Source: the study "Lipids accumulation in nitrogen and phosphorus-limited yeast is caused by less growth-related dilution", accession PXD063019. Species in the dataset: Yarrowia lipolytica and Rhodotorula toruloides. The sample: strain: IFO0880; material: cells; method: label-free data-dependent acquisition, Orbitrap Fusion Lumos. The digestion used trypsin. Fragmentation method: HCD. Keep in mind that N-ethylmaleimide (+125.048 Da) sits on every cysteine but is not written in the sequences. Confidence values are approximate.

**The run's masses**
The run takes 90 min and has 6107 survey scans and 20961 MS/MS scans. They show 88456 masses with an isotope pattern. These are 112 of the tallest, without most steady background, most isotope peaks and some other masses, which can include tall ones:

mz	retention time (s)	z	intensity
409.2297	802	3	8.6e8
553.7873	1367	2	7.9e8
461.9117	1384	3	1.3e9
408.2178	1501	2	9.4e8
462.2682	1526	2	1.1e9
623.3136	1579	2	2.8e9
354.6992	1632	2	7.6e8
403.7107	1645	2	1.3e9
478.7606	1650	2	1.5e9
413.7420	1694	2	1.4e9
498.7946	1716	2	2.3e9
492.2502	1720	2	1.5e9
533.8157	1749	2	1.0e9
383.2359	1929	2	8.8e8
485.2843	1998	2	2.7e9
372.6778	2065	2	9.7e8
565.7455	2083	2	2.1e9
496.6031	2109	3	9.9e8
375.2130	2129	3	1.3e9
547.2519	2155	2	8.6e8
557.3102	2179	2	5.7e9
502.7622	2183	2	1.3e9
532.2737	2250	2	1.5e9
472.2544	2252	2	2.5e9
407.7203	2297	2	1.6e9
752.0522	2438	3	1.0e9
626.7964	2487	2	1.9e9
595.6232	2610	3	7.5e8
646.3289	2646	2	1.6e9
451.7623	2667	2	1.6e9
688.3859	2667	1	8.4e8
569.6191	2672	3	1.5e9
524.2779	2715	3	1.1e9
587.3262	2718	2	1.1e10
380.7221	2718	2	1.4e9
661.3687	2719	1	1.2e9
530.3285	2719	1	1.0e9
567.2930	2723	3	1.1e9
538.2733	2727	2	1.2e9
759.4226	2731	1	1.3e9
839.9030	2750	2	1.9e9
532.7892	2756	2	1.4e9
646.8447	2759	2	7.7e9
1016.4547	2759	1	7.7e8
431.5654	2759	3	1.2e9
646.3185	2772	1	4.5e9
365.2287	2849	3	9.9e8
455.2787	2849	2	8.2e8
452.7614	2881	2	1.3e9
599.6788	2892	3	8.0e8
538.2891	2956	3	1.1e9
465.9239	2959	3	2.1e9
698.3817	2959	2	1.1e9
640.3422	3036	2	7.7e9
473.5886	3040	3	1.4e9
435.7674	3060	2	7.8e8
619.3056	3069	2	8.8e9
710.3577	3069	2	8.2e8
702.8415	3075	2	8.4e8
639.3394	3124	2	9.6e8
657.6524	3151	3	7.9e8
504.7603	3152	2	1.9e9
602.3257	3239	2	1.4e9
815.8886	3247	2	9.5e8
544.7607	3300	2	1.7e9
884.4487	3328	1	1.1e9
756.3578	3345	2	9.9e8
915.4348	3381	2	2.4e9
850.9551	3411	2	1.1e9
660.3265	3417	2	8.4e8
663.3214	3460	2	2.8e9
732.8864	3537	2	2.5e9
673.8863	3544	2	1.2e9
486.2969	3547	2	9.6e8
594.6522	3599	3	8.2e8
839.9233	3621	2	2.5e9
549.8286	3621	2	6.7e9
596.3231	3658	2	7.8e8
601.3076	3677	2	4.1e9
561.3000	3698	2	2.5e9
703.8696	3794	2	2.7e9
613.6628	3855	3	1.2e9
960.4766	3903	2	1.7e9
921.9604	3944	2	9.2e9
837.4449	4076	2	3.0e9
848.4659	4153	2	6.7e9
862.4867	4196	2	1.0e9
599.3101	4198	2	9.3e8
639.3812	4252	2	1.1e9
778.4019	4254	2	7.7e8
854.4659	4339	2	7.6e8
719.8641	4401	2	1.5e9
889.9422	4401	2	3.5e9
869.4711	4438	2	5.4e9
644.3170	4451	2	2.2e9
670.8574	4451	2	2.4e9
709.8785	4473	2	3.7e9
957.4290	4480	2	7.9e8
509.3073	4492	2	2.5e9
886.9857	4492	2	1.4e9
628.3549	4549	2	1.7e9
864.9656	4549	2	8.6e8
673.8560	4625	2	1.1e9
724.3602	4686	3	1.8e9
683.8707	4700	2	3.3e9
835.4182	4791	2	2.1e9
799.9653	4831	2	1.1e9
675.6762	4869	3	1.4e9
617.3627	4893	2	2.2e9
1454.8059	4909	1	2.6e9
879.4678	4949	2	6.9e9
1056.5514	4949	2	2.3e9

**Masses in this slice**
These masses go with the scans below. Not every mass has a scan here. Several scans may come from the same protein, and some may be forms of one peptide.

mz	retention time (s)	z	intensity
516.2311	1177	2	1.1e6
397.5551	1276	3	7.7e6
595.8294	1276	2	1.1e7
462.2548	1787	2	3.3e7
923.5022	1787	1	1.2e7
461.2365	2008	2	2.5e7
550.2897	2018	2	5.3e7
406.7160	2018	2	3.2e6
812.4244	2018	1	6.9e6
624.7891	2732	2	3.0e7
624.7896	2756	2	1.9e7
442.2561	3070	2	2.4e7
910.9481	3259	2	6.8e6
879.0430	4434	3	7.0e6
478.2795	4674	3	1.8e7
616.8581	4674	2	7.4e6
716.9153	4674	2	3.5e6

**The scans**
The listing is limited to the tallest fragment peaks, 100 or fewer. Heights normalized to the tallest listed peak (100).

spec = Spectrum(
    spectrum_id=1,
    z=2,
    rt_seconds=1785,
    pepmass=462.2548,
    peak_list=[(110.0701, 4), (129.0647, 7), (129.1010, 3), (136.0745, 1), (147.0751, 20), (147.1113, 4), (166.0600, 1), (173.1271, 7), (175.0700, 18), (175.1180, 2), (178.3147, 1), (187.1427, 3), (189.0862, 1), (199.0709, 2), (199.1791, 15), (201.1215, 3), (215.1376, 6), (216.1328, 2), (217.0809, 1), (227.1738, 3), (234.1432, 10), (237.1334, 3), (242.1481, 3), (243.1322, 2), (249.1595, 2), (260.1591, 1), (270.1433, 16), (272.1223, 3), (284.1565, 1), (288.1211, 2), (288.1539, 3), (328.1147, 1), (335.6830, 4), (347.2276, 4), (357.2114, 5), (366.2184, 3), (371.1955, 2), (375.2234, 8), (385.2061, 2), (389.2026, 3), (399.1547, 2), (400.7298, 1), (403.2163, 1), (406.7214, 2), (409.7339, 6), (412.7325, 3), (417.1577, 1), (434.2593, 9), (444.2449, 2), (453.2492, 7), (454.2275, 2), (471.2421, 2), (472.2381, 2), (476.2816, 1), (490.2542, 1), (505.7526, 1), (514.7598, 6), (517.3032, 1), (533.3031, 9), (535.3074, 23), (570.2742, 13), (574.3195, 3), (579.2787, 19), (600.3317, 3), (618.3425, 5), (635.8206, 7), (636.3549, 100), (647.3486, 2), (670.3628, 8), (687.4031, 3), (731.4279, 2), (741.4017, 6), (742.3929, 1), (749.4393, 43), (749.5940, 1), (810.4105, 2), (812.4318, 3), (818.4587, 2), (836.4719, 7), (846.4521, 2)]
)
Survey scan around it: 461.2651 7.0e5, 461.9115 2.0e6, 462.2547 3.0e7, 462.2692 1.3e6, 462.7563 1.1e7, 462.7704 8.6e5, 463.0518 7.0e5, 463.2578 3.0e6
Assignment: SSITTSLSK
Confidence in the match: 0.99
Protein: Condensin complex subunit 2 (FGENESH: predicted gene_15.215, A0A0K3CQ07)
Peak annotations: 147.11 is y1, 234.14 is y2, 347.23 is y3, 434.26 is y4, 535.31 is y5, 636.35 is y6, 749.44 is y7, 375.22 is y7++, 836.47 is y8, 175.07 is b2, 288.15 is b3, 389.20 is b4, 490.25 is b5, 129.10 is y1-H2O, 216.13 is y2-H2O, 618.34 is y6-H2O, 731.43 is y7-H2O, 366.22 is y7-H2O++, 818.46 is y8-H2O, 409.73 is y8-H2O++, 270.14 is b3-H2O, 371.20 is b4-H2O, 472.24 is b5-H2O, 147.08 is a2, 260.16 is a3, 453.25 is prec-H2O++, 173.13 is internal SI-CO, 187.14 is internal IT-CO, 189.09 is internal TS, 201.12 is internal SI, 215.14 is internal IT, 403.22 is internal SITT
Probable co-eluting peptide: IIESEAAHGTVTR [z=3] - 175.12 is y1, 227.17 is b2, 476.28 is y4, 533.30 is y5, 670.36 is y6, 741.40 is y7, 812.43 is y8

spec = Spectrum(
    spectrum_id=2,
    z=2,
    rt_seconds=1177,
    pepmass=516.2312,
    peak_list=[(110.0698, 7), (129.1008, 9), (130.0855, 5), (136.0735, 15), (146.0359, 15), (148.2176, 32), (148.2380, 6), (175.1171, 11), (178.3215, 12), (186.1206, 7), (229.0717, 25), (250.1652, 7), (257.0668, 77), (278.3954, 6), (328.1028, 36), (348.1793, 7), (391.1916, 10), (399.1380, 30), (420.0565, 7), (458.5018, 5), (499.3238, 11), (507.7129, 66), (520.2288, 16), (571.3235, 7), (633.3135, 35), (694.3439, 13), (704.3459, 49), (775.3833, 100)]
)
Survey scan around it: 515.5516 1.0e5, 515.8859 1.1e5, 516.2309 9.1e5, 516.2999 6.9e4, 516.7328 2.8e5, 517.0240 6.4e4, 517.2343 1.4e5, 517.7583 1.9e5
Assignment: unknown

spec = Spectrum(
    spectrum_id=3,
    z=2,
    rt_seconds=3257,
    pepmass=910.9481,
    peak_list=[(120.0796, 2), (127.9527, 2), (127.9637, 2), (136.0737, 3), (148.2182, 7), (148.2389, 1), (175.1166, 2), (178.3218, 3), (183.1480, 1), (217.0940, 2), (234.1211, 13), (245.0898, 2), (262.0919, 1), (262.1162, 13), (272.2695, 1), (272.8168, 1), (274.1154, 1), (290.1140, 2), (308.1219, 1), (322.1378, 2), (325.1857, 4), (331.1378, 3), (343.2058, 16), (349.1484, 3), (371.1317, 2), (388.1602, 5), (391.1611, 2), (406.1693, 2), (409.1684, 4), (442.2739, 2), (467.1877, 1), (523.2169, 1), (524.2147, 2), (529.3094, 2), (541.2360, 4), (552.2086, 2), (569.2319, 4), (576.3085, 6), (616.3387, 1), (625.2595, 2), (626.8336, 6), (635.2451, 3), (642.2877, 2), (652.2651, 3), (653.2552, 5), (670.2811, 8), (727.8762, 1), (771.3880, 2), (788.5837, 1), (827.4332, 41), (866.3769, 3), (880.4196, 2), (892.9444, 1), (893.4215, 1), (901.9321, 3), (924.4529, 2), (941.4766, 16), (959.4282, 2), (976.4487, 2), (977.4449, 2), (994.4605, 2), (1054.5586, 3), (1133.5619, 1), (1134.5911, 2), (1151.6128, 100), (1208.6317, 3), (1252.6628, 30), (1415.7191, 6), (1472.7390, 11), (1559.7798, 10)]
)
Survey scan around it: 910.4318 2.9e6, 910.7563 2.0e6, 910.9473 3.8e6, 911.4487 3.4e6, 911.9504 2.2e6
Assignment: NFSGYTPLNPNSSVPAR
Confidence in the match: 0.99
Protein: BY PROTMAP: gi|647399997|emb|CDR45054.1| RHTO0S10e04566g1_1 [Rhodosporidium toruloides] (FGENESH: predicted gene_6.218, A0A0K3CFZ4)
Peak annotations: 175.12 is y1, 343.21 is y3, 442.27 is y4, 529.31 is y5, 616.34 is y6, 827.43 is y8, 941.48 is y9, 1054.56 is y10, 1151.61 is y11, 576.31 is y11++, 1252.66 is y12, 626.83 is y12++, 1415.72 is y13, 1472.74 is y14, 1559.78 is y15, 262.12 is b2, 349.15 is b3, 406.17 is b4, 569.23 is b5, 670.28 is b6, 880.42 is b8, 994.46 is b9, 924.45 is y9-NH3, 1134.59 is y11-NH3, 727.88 is y14-H2O++, 771.39 is y15-H2O++, 245.09 is b2-NH3, 331.14 is b3-H2O, 388.16 is b4-H2O, 552.21 is b5-NH3, 652.27 is b6-H2O, 653.26 is b6-NH3, 976.45 is b9-H2O, 234.12 is a2, 541.24 is a5, 642.29 is a6, 901.93 is prec-H2O++, 290.11 is internal SGY-H2O, 308.12 is internal SGY, 322.14 is internal GYT, 325.19 is internal PLN, 409.17 is internal SGYT, 120.08 is immonium F, 136.07 is immonium Y

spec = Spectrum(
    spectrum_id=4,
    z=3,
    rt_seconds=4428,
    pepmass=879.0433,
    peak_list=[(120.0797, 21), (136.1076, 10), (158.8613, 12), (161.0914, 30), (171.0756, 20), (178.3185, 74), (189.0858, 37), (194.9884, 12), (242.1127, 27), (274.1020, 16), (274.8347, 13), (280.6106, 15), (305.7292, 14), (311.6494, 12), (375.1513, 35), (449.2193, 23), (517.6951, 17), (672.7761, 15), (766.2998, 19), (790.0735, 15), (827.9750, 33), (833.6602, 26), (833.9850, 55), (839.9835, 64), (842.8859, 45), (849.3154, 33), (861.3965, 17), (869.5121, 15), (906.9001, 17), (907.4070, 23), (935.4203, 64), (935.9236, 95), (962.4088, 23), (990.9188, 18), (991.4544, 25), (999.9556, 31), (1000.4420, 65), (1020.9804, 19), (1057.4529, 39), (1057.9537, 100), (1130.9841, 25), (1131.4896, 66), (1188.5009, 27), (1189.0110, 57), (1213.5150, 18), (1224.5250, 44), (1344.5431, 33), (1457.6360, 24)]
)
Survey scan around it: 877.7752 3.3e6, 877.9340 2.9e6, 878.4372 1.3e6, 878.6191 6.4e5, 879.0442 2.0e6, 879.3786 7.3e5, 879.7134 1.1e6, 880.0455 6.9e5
Assignment: TSADFDEGGAGGILMNHLGCDGNMK
Confidence in the match: 0.99
Protein: Condensin complex subunit 2 (FGENESH: predicted gene_15.215, A0A0K3CQ07)
Peak annotations: 449.22 is y4, 849.32 is y7, 962.41 is y8, 1213.52 is y10, 1344.54 is y11, 672.78 is y11++, 1457.64 is y12, 842.89 is y15++, 906.90 is y17++, 935.42 is y18++, 999.96 is y19++, 1057.45 is y20++, 1130.98 is y21++, 1188.50 is y22++, 189.09 is b2, 375.15 is b4, 766.30 is b7, 171.08 is b2-H2O, 242.11 is b3-H2O, 161.09 is a2, 274.10 is internal SAD, 120.08 is immonium F, 907.41 is y17++ 13C, 935.92 is y18++ 13C, 1131.49 is y21++ 13C, 1189.01 is y22++ 13C

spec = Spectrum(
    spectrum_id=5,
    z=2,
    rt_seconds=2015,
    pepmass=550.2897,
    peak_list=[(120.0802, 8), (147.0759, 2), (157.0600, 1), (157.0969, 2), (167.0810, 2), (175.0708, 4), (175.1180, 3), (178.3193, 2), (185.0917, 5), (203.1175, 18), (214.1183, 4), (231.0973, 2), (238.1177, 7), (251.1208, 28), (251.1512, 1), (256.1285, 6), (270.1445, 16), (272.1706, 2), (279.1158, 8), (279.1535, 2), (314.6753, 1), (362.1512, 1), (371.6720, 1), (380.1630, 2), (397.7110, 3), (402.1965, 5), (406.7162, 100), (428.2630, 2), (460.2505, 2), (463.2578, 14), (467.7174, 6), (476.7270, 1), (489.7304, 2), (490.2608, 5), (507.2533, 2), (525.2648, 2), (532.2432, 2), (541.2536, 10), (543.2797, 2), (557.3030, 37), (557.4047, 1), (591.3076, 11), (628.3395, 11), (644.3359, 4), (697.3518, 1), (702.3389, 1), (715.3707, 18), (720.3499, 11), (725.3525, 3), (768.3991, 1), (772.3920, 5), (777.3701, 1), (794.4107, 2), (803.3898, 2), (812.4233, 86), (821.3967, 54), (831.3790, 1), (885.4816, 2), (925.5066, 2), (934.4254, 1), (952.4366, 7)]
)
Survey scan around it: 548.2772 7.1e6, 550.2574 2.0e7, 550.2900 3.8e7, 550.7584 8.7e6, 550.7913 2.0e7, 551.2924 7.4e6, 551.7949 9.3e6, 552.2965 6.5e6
Assignment: SSLPSAPSTPR
Confidence in the match: 0.99
Protein: Condensin complex subunit 2 (FGENESH: predicted gene_15.215, A0A0K3CQ07)
Peak annotations: 175.12 is y1, 272.17 is y2, 460.25 is y4, 557.30 is y5, 279.15 is y5++, 628.34 is y6, 314.68 is y6++, 715.37 is y7, 812.42 is y8, 406.72 is y8++, 925.51 is y9, 463.26 is y9++, 175.07 is b2, 543.28 is b6, 794.41 is y8-H2O, 397.71 is y8-H2O++, 157.06 is b2-H2O, 270.14 is b3-H2O, 525.26 is b6-H2O, 147.08 is a2, 157.10 is internal PS-CO, 167.08 is internal PS-H2O, 185.09 is internal PS, 238.12 is internal PSA-H2O, 256.13 is internal PSA
Probable co-eluting peptide: FMTETSVER [z=2] - 279.12 is b2, 380.16 is b3, 490.26 is y4, 591.31 is y5, 720.35 is y6, 821.40 is y7, 952.44 is y8

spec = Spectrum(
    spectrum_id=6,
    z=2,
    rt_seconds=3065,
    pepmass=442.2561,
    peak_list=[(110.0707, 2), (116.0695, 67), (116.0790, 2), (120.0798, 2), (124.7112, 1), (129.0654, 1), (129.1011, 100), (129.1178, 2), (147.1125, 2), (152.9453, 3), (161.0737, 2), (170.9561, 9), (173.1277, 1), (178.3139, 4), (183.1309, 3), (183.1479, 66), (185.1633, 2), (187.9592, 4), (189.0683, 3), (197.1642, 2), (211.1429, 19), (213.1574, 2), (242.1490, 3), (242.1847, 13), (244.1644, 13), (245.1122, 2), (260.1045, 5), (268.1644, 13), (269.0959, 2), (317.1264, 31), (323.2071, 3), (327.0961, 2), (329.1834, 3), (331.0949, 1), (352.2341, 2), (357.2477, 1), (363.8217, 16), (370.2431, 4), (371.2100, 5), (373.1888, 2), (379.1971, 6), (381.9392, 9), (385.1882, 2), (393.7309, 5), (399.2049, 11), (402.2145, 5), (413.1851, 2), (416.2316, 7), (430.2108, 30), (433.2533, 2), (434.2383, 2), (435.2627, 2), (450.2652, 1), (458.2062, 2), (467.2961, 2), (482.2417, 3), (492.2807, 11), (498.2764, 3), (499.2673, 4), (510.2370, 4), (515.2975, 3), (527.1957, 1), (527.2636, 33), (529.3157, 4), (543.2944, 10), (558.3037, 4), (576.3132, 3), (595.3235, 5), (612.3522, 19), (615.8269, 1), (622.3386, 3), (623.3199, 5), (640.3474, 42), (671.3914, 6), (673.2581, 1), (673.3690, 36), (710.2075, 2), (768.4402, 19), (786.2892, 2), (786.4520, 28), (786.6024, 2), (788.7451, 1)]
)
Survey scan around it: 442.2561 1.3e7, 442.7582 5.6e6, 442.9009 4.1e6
Assignment: PLGMQLKP
Confidence in the match: 0.99
Protein: Short-chain dehydrogenase (FGENESH: predicted gene_8.416, A0A0K3CJJ6)
Peak annotations: 116.07 is y1, 244.16 is y2, 357.25 is y3, 673.37 is y6, 786.45 is y7, 393.73 is y7++, 211.14 is b2, 268.16 is b3, 399.20 is b4, 527.26 is b5, 640.35 is b6, 768.44 is b7, 467.30 is y4-H2O, 510.24 is b5-NH3, 622.34 is b6-H2O, 623.32 is b6-NH3, 183.15 is a2, 371.21 is a4, 499.27 is a5, 612.35 is a6, 433.25 is prec-H2O++, 161.07 is internal GM-CO, 189.07 is internal GM, 242.15 is internal QL, 242.18 is internal LK, 260.10 is internal MQ, 317.13 is internal GMQ, 370.24 is internal QLK, 373.19 is internal MQL, 430.21 is internal LGMQ

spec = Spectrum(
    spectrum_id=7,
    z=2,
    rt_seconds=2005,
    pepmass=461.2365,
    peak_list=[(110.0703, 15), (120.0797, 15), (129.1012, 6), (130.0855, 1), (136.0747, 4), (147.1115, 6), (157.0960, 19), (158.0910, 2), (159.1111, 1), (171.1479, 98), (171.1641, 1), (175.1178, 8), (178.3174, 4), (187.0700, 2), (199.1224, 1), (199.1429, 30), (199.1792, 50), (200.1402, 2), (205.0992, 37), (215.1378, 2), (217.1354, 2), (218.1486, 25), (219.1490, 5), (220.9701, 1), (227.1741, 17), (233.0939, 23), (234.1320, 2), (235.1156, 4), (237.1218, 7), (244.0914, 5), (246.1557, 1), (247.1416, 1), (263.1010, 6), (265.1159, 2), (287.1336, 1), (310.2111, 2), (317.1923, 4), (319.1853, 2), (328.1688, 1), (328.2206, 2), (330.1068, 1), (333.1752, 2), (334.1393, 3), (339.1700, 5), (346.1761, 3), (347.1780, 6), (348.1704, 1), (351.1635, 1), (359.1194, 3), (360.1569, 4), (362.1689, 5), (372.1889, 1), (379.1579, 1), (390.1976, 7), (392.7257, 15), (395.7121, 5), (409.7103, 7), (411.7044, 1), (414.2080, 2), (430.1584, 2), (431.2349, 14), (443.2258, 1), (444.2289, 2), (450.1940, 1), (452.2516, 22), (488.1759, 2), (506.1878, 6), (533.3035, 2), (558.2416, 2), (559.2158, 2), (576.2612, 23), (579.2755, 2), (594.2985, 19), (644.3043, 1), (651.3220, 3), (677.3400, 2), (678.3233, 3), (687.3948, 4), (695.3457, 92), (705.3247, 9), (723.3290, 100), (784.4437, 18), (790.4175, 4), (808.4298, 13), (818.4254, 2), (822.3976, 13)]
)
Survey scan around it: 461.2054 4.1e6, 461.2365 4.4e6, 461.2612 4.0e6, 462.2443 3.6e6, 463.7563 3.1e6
Assignment: VVFDAGDAK
Confidence in the match: 0.99
Protein: Condensin complex subunit 2 (FGENESH: predicted gene_15.215, A0A0K3CQ07)
Peak annotations: 147.11 is y1, 218.15 is y2, 333.18 is y3, 390.20 is y4, 576.26 is y6, 723.33 is y7, 362.17 is y7++, 822.40 is y8, 411.70 is y8++, 199.14 is b2, 129.10 is y1-H2O, 130.09 is y1-NH3, 200.14 is y2-H2O, 372.19 is y4-H2O, 558.24 is y6-H2O, 705.32 is y7-H2O, 443.23 is b4-H2O, 171.15 is a2, 244.09 is internal DAG, 334.14 is internal FDA, 359.12 is internal DAGD, 120.08 is immonium F
Probable co-eluting peptide: LLTYNAAR [z=2] - 175.12 is y1, 227.17 is b2, 246.16 is y2, 317.19 is y3, 328.22 is b3, 431.23 is y4, 594.30 is y5, 695.35 is y6, 808.43 is y7

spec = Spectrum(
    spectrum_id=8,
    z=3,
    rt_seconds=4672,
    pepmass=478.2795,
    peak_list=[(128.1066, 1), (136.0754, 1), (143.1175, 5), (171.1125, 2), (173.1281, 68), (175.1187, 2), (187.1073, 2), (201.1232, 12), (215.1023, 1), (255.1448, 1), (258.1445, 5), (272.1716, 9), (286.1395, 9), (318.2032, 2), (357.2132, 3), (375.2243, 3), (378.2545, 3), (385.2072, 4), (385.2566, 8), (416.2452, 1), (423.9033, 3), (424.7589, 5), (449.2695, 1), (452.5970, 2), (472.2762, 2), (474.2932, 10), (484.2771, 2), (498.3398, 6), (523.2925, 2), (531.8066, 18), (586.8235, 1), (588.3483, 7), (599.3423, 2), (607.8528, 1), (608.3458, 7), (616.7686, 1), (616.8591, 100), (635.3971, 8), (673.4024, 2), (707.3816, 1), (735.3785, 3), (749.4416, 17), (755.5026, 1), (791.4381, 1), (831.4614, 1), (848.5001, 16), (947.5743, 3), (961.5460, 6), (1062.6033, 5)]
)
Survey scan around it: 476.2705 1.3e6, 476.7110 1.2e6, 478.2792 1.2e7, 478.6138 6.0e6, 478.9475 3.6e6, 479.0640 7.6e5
Assignment: SLGLDVVNHILPR
Confidence in the match: 0.99
Protein: BY PROTMAP: gi|472586464|gb|EMS23992.1| MHYT domain signaling protein [Rhodosporidium toruloides NP11] gi|647397447|emb|CDR40447.1| RHTO0S05e03642g1_1 [Rhodosporidium toruloides] (FGENESH: predicted gene_6.394, A0A0K3CK61)
Peak annotations: 175.12 is y1, 272.17 is y2, 385.26 is y3, 498.34 is y4, 635.40 is y5, 318.20 is y5++, 749.44 is y6, 375.22 is y6++, 424.76 is y7++, 947.57 is y8, 474.29 is y8++, 1062.60 is y9, 531.81 is y9++, 588.35 is y10++, 616.86 is y11++, 673.40 is y12++, 449.27 is y12+++, 201.12 is b2, 258.14 is b3, 255.14 is y2-NH3, 416.25 is y7-NH3++, 523.29 is y9-NH3++, 607.85 is y11-H2O++, 608.35 is y11-NH3++, 173.13 is a2, 472.28 is prec-H2O+++, 143.12 is internal LG-CO, 171.11 is internal LG, 187.11 is internal DV-CO, 215.10 is internal DV, 286.14 is internal GLD, 385.21 is internal GLDV

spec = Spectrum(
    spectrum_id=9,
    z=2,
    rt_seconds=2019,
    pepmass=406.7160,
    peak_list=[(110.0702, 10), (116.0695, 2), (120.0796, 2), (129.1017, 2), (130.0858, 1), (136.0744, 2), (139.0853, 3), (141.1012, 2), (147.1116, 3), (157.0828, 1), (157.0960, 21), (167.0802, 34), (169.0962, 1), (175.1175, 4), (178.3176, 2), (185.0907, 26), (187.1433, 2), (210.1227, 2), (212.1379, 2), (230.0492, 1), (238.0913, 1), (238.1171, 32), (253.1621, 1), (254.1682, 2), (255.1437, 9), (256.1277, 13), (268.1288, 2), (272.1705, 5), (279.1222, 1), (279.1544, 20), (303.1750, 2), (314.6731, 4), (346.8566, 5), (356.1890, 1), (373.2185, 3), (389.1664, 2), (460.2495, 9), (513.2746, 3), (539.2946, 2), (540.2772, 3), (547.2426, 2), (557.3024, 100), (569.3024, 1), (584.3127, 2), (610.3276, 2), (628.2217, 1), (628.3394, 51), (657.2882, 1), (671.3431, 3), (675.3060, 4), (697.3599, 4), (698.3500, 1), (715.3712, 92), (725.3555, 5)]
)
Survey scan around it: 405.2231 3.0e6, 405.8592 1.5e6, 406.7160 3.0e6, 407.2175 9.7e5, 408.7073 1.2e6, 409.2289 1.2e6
Relative to scan 5, the neutral mass is about 287.15 Da lighter. The two peak together, so the shorter may have broken off the longer in the ion source. Shared peaks include scan 5's y1, y2, y4, y5, y5++, y6, y6++ and y7. Moved by the same mass: scan 5's b6 to 256.13 (b3 here).
Assignment: PSAPSTPR
Confidence in the match: 0.99
Protein: Condensin complex subunit 2 (FGENESH: predicted gene_15.215, A0A0K3CQ07)
Peak annotations: 175.12 is y1, 272.17 is y2, 373.22 is y3, 460.25 is y4, 557.30 is y5, 279.15 is y5++, 628.34 is y6, 314.67 is y6++, 715.37 is y7, 185.09 is b2, 256.13 is b3, 255.14 is y2-NH3, 356.19 is y3-NH3, 539.29 is y5-H2O, 540.28 is y5-NH3, 610.33 is y6-H2O, 697.36 is y7-H2O, 698.35 is y7-NH3, 167.08 is b2-H2O, 238.12 is b3-H2O, 157.10 is a2, 141.10 is internal AP-CO, 169.10 is internal AP

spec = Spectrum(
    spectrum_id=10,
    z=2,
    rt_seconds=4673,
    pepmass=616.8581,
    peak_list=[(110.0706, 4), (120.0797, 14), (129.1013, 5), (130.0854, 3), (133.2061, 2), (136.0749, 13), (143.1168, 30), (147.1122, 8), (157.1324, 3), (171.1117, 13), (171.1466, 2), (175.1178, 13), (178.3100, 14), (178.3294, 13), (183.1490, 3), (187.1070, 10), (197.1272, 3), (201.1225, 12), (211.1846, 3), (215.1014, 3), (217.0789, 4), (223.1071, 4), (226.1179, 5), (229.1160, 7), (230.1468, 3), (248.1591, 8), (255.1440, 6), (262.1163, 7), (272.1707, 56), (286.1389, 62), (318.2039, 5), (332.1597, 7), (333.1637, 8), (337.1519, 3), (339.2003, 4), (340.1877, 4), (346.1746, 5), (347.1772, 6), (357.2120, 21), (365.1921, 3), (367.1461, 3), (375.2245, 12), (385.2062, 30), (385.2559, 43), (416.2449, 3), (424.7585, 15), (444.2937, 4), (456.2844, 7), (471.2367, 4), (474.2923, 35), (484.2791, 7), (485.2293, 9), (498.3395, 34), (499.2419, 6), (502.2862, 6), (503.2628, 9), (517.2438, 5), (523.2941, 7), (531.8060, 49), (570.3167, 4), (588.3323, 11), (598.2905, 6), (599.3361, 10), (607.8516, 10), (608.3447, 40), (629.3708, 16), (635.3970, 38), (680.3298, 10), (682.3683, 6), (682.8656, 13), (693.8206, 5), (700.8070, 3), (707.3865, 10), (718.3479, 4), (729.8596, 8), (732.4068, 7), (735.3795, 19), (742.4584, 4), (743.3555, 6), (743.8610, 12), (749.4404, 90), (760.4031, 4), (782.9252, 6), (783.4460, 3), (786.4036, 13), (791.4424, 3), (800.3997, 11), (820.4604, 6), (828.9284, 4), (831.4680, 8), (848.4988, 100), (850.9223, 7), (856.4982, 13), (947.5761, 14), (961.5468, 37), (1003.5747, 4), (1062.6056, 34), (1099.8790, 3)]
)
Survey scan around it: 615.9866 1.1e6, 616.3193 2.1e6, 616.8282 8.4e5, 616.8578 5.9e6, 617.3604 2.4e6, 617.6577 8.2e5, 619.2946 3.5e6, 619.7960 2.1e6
Compared with scan 8, this peptide measures about 200.12 Da lighter. The two peak together, so the shorter may have broken off the longer in the ion source. The peaks in common include that scan's y5++, y6, y6++, y7++, y8, y8++, y9 and y9++.
Assignment: GLDVVNHILPR
Confidence in the match: 0.99
Protein: BY PROTMAP: gi|472586464|gb|EMS23992.1| MHYT domain signaling protein [Rhodosporidium toruloides NP11] gi|647397447|emb|CDR40447.1| RHTO0S05e03642g1_1 [Rhodosporidium toruloides] (FGENESH: predicted gene_6.394, A0A0K3CK61)
Peak annotations: 175.12 is y1, 272.17 is y2, 385.26 is y3, 498.34 is y4, 635.40 is y5, 318.20 is y5++, 749.44 is y6, 375.22 is y6++, 424.76 is y7++, 947.58 is y8, 474.29 is y8++, 1062.61 is y9, 531.81 is y9++, 171.11 is b2, 286.14 is b3, 385.21 is b4, 484.28 is b5, 735.38 is b7, 961.55 is b9, 255.14 is y2-NH3, 732.41 is y6-NH3, 416.24 is y7-NH3++, 523.29 is y9-NH3++, 718.35 is b7-NH3, 143.12 is a2, 357.21 is a4, 456.28 is a5, 707.39 is a7, 607.85 is prec-H2O++, 608.34 is prec-NH3++, 187.11 is internal DV-CO, 201.12 is internal LD-CO, 215.10 is internal DV, 229.12 is internal LD, 365.19 is internal NHI, 110.07 is immonium H

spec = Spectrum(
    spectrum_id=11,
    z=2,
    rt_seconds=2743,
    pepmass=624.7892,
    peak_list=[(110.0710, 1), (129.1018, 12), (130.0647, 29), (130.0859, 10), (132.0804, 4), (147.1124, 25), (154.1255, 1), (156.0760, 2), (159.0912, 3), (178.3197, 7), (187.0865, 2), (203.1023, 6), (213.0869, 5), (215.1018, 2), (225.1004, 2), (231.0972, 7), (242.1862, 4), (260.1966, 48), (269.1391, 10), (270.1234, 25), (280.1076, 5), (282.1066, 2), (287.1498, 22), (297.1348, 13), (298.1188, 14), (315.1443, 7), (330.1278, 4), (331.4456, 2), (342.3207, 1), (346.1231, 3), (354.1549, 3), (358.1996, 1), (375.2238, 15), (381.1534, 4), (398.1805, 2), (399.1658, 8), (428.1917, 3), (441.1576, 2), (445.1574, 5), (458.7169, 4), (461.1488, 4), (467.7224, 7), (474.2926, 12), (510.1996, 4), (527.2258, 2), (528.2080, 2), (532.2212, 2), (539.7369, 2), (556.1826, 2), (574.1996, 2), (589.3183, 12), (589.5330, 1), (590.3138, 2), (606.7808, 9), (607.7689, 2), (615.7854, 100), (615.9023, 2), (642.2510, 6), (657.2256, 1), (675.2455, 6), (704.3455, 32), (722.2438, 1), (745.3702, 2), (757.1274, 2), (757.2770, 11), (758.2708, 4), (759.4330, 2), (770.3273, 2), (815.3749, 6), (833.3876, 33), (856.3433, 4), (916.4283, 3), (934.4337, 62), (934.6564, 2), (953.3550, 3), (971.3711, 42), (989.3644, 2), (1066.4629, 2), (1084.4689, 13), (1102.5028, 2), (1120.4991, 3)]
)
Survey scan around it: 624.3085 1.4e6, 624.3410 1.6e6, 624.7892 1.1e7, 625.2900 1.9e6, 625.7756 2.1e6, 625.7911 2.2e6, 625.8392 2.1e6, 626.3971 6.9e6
Assignment: QWTEDDVDIK
Confidence in the match: 0.99
Protein: Enoyl reductase (ER) domain-containing protein (AAT19DRAFT_13947, A0A2T0AA95)
Peak annotations: 147.11 is y1, 260.20 is y2, 375.22 is y3, 474.29 is y4, 589.32 is y5, 704.35 is y6, 833.39 is y7, 934.43 is y8, 467.72 is y8++, 315.14 is b2, 129.10 is y1-H2O, 130.09 is y1-NH3, 242.19 is y2-H2O, 358.20 is y3-NH3, 815.37 is y7-H2O, 916.43 is y8-H2O, 458.72 is y8-H2O++, 1102.50 is y9-H2O, 297.13 is b2-H2O, 298.12 is b2-NH3, 398.18 is b3-H2O, 399.17 is b3-NH3, 527.23 is b4-H2O, 528.21 is b4-NH3, 642.25 is b5-H2O, 757.28 is b6-H2O, 856.34 is b7-H2O, 971.37 is b8-H2O, 287.15 is a2, 615.79 is prec-H2O++, 203.10 is internal TE-CO, 213.09 is internal TE-H2O, 215.10 is internal DV, 231.10 is internal TE, 330.13 is internal DDV, 346.12 is internal TED, 445.16 is internal DDVD, 461.15 is internal TEDD, 159.09 is immonium W

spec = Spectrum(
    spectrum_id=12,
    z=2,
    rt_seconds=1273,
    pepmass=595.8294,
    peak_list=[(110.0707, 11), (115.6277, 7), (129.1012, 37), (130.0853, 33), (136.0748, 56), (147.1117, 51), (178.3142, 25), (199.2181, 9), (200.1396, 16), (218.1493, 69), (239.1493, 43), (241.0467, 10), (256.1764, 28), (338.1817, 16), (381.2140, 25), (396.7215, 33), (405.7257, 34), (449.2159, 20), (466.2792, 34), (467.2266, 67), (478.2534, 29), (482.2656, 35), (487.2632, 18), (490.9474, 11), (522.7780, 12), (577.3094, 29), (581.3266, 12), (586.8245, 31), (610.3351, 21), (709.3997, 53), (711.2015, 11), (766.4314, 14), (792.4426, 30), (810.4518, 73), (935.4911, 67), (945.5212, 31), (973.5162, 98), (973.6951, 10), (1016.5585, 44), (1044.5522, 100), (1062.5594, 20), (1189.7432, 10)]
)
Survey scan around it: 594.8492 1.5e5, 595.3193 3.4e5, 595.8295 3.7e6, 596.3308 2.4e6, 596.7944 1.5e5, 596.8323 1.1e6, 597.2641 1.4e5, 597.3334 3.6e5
Assignment: VRPEQVTYAK
Confidence in the match: 0.99
Protein: Condensin complex subunit 2 (FGENESH: predicted gene_15.215, A0A0K3CQ07)
Peak annotations: 147.11 is y1, 218.15 is y2, 381.21 is y3, 581.33 is y5, 935.49 is y8, 256.18 is b2, 482.27 is b4, 610.34 is b5, 709.40 is b6, 810.45 is b7, 405.73 is b7++, 973.52 is b8, 487.26 is b8++, 1044.55 is b9, 522.78 is b9++, 129.10 is y1-H2O, 130.09 is y1-NH3, 200.14 is y2-H2O, 239.15 is b2-NH3, 792.44 is b7-H2O, 396.72 is b7-H2O++, 478.25 is b8-H2O++, 945.52 is a8, 1016.56 is a9, 586.82 is prec-H2O++, 136.07 is immonium Y

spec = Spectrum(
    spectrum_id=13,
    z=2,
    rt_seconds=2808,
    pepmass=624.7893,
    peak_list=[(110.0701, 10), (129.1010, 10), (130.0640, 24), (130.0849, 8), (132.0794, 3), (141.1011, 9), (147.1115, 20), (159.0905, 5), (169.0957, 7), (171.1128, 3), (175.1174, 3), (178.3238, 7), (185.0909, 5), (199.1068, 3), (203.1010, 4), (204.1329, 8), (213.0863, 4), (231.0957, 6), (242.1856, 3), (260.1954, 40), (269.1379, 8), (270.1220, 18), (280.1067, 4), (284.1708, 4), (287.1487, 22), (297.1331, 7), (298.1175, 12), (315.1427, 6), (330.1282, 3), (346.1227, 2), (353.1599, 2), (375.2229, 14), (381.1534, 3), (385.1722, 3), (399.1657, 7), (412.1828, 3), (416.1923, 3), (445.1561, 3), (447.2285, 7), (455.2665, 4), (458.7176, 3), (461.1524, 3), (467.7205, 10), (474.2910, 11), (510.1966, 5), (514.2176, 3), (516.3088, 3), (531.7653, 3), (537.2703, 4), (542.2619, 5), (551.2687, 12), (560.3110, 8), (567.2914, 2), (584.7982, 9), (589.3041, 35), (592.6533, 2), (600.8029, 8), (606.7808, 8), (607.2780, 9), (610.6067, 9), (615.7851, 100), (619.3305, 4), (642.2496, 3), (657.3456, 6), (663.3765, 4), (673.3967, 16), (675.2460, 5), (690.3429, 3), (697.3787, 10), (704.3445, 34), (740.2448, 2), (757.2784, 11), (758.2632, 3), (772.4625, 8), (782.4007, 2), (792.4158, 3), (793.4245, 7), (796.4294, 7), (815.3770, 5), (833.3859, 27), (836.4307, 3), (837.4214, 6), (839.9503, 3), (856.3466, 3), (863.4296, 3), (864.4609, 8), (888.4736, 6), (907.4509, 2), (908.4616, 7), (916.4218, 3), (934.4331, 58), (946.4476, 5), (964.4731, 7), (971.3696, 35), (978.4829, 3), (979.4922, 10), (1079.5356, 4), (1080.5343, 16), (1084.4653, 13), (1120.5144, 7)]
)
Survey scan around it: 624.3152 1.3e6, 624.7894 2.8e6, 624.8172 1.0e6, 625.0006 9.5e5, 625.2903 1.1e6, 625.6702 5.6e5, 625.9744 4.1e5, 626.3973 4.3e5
Same precursor as scan 11. Shared peaks include scan 11's y1, y2, y3, y4, y6, y7, y8 and y8++.
Assignment: QWTEDDVDIK
Confidence in the match: 0.99
Protein: Enoyl reductase (ER) domain-containing protein (AAT19DRAFT_13947, A0A2T0AA95)
Peak annotations: 147.11 is y1, 260.20 is y2, 375.22 is y3, 474.29 is y4, 704.34 is y6, 833.39 is y7, 934.43 is y8, 467.72 is y8++, 1120.51 is y9, 315.14 is b2, 416.19 is b3, 129.10 is y1-H2O, 130.08 is y1-NH3, 242.19 is y2-H2O, 815.38 is y7-H2O, 916.42 is y8-H2O, 458.72 is y8-H2O++, 297.13 is b2-H2O, 298.12 is b2-NH3, 399.17 is b3-NH3, 642.25 is b5-H2O, 757.28 is b6-H2O, 758.26 is b6-NH3, 856.35 is b7-H2O, 971.37 is b8-H2O, 287.15 is a2, 615.79 is prec-H2O++, 203.10 is internal TE-CO, 213.09 is internal TE-H2O, 231.10 is internal TE, 330.13 is internal DDV, 346.12 is internal TED, 445.16 is internal DDVD, 461.15 is internal TEDD, 159.09 is immonium W

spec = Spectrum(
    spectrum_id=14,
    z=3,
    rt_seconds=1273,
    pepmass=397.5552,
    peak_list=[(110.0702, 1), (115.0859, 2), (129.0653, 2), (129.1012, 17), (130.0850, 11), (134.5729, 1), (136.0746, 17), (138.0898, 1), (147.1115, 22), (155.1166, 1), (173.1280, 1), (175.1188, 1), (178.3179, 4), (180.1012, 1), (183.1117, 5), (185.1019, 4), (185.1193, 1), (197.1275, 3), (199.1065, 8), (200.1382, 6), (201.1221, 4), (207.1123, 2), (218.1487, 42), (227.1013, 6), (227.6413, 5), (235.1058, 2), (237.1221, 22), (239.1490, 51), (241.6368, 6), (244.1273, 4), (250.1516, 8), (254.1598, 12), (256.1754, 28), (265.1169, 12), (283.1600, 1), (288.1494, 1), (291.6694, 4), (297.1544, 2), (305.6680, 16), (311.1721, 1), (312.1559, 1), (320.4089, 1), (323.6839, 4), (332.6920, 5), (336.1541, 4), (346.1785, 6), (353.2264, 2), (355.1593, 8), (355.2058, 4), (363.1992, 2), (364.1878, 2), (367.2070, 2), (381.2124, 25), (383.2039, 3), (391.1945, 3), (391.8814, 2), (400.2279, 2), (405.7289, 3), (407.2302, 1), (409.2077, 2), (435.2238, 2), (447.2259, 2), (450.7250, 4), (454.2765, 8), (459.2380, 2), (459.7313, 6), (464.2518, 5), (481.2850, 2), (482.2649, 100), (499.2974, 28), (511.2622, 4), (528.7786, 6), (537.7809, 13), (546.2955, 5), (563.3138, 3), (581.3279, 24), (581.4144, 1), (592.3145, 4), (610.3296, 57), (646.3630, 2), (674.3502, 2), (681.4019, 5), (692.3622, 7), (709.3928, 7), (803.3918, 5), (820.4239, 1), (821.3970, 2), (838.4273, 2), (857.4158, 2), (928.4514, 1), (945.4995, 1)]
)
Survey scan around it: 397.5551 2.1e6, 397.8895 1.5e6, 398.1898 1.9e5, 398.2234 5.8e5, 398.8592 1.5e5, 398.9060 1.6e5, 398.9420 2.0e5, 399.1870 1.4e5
Same neutral mass as scan 12, at another charge and at about the same time. Recurring here: scan 12's b4, b5, b6, b7++, y1, y2, y3 and y5.
Assignment: VRPEQVTYAK
Confidence in the match: 0.99
Protein: Condensin complex subunit 2 (FGENESH: predicted gene_15.215, A0A0K3CQ07)
Peak annotations: 147.11 is y1, 218.15 is y2, 381.21 is y3, 581.33 is y5, 838.43 is y7, 546.30 is y9++, 256.18 is b2, 353.23 is b3, 482.26 is b4, 241.64 is b4++, 610.33 is b5, 305.67 is b5++, 709.39 is b6, 355.21 is b6++, 405.73 is b7++, 129.10 is y1-H2O, 130.09 is y1-NH3, 200.14 is y2-H2O, 201.12 is y2-NH3, 363.20 is y3-H2O, 364.19 is y3-NH3, 464.25 is y4-H2O, 563.31 is y5-H2O, 820.42 is y7-H2O, 821.40 is y7-NH3, 459.24 is y8-H2O++, 459.73 is y8-NH3++, 537.78 is y9-NH3++, 239.15 is b2-NH3, 592.31 is b5-H2O, 297.15 is b5-NH3++, 692.36 is b6-NH3, 454.28 is a4, 681.40 is a6, 391.88 is prec-NH3+++, 199.11 is internal PE-CO, 207.11 is internal YA-CO, 227.10 is internal PE, 235.11 is internal YA, 237.12 is internal TY-CO, 254.16 is internal RP, 265.12 is internal TY, 336.15 is internal TYA, 355.16 is internal PEQ, 383.20 is internal RPE, 435.22 is internal VTYA, 511.26 is internal RPEQ, 136.07 is immonium Y

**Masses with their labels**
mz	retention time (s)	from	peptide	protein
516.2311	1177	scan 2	unknown	-
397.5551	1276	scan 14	VRPEQVTYAK	Condensin complex subunit 2 (A0A0K3CQ07)
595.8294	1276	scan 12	VRPEQVTYAK	Condensin complex subunit 2 (A0A0K3CQ07)
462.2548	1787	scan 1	SSITTSLSK	Condensin complex subunit 2 (A0A0K3CQ07)
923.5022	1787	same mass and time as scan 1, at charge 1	SSITTSLSK	Condensin complex subunit 2 (A0A0K3CQ07)
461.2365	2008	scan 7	VVFDAGDAK	Condensin complex subunit 2 (A0A0K3CQ07)
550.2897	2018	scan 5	SSLPSAPSTPR	Condensin complex subunit 2 (A0A0K3CQ07)
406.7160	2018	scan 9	PSAPSTPR	Condensin complex subunit 2 (A0A0K3CQ07)
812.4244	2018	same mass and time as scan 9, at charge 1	PSAPSTPR	Condensin complex subunit 2 (A0A0K3CQ07)
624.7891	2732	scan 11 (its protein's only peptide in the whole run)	QWTEDDVDIK	Enoyl reductase (ER) domain-containing protein (A0A2T0AA95) (rests on one peptide)
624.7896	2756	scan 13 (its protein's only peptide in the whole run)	QWTEDDVDIK	Enoyl reductase (ER) domain-containing protein (A0A2T0AA95) (rests on one peptide)
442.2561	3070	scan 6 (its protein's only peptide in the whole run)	PLGMQLKP	Short-chain dehydrogenase (A0A0K3CJJ6) (rests on one peptide)
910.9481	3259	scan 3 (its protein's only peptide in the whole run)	NFSGYTPLNPNSSVPAR	BY PROTMAP: gi|647399997|emb|CDR45054.1| RHTO0S10e04566g1_1 [Rhodosporidium toruloides] (A0A0K3CFZ4) (rests on one peptide)
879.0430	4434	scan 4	TSADFDEGGAGGILMNHLGCDGNMK	Condensin complex subunit 2 (A0A0K3CQ07)
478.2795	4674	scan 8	SLGLDVVNHILPR	BY PROTMAP: gi|472586464|gb|EMS23992.1| MHYT domain signaling protein [Rhodosporidium toruloides NP11] gi|647397447|emb|CDR40447.1| RHTO0S05e03642g1_1 [Rhodosporidium toruloides] (A0A0K3CK61)
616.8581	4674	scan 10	GLDVVNHILPR	BY PROTMAP: gi|472586464|gb|EMS23992.1| MHYT domain signaling protein [Rhodosporidium toruloides NP11] gi|647397447|emb|CDR40447.1| RHTO0S05e03642g1_1 [Rhodosporidium toruloides] (A0A0K3CK61)
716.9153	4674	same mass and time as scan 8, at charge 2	SLGLDVVNHILPR	BY PROTMAP: gi|472586464|gb|EMS23992.1| MHYT domain signaling protein [Rhodosporidium toruloides NP11] gi|647397447|emb|CDR40447.1| RHTO0S05e03642g1_1 [Rhodosporidium toruloides] (A0A0K3CK61)

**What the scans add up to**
- Scans 1, 4, 5, 7, 9, 12 and 14: 6 peptides of Condensin complex subunit 2 (FGENESH: predicted gene_15.215, A0A0K3CQ07). These scans cover residues 14-24, 218-251, 530-538 and 690-699 of its 844 residues.
- Scans 8 and 10: 2 peptides of BY PROTMAP: gi|472586464|gb|EMS23992.1| MHYT domain signaling protein [Rhodosporidium toruloides NP11] gi|647397447|emb|CDR40447.1| RHTO0S05e03642g1_1 [Rhodosporidium toruloides] (FGENESH: predicted gene_6.394, A0A0K3CK61). These scans cover residues 749-761 of its 990 residues.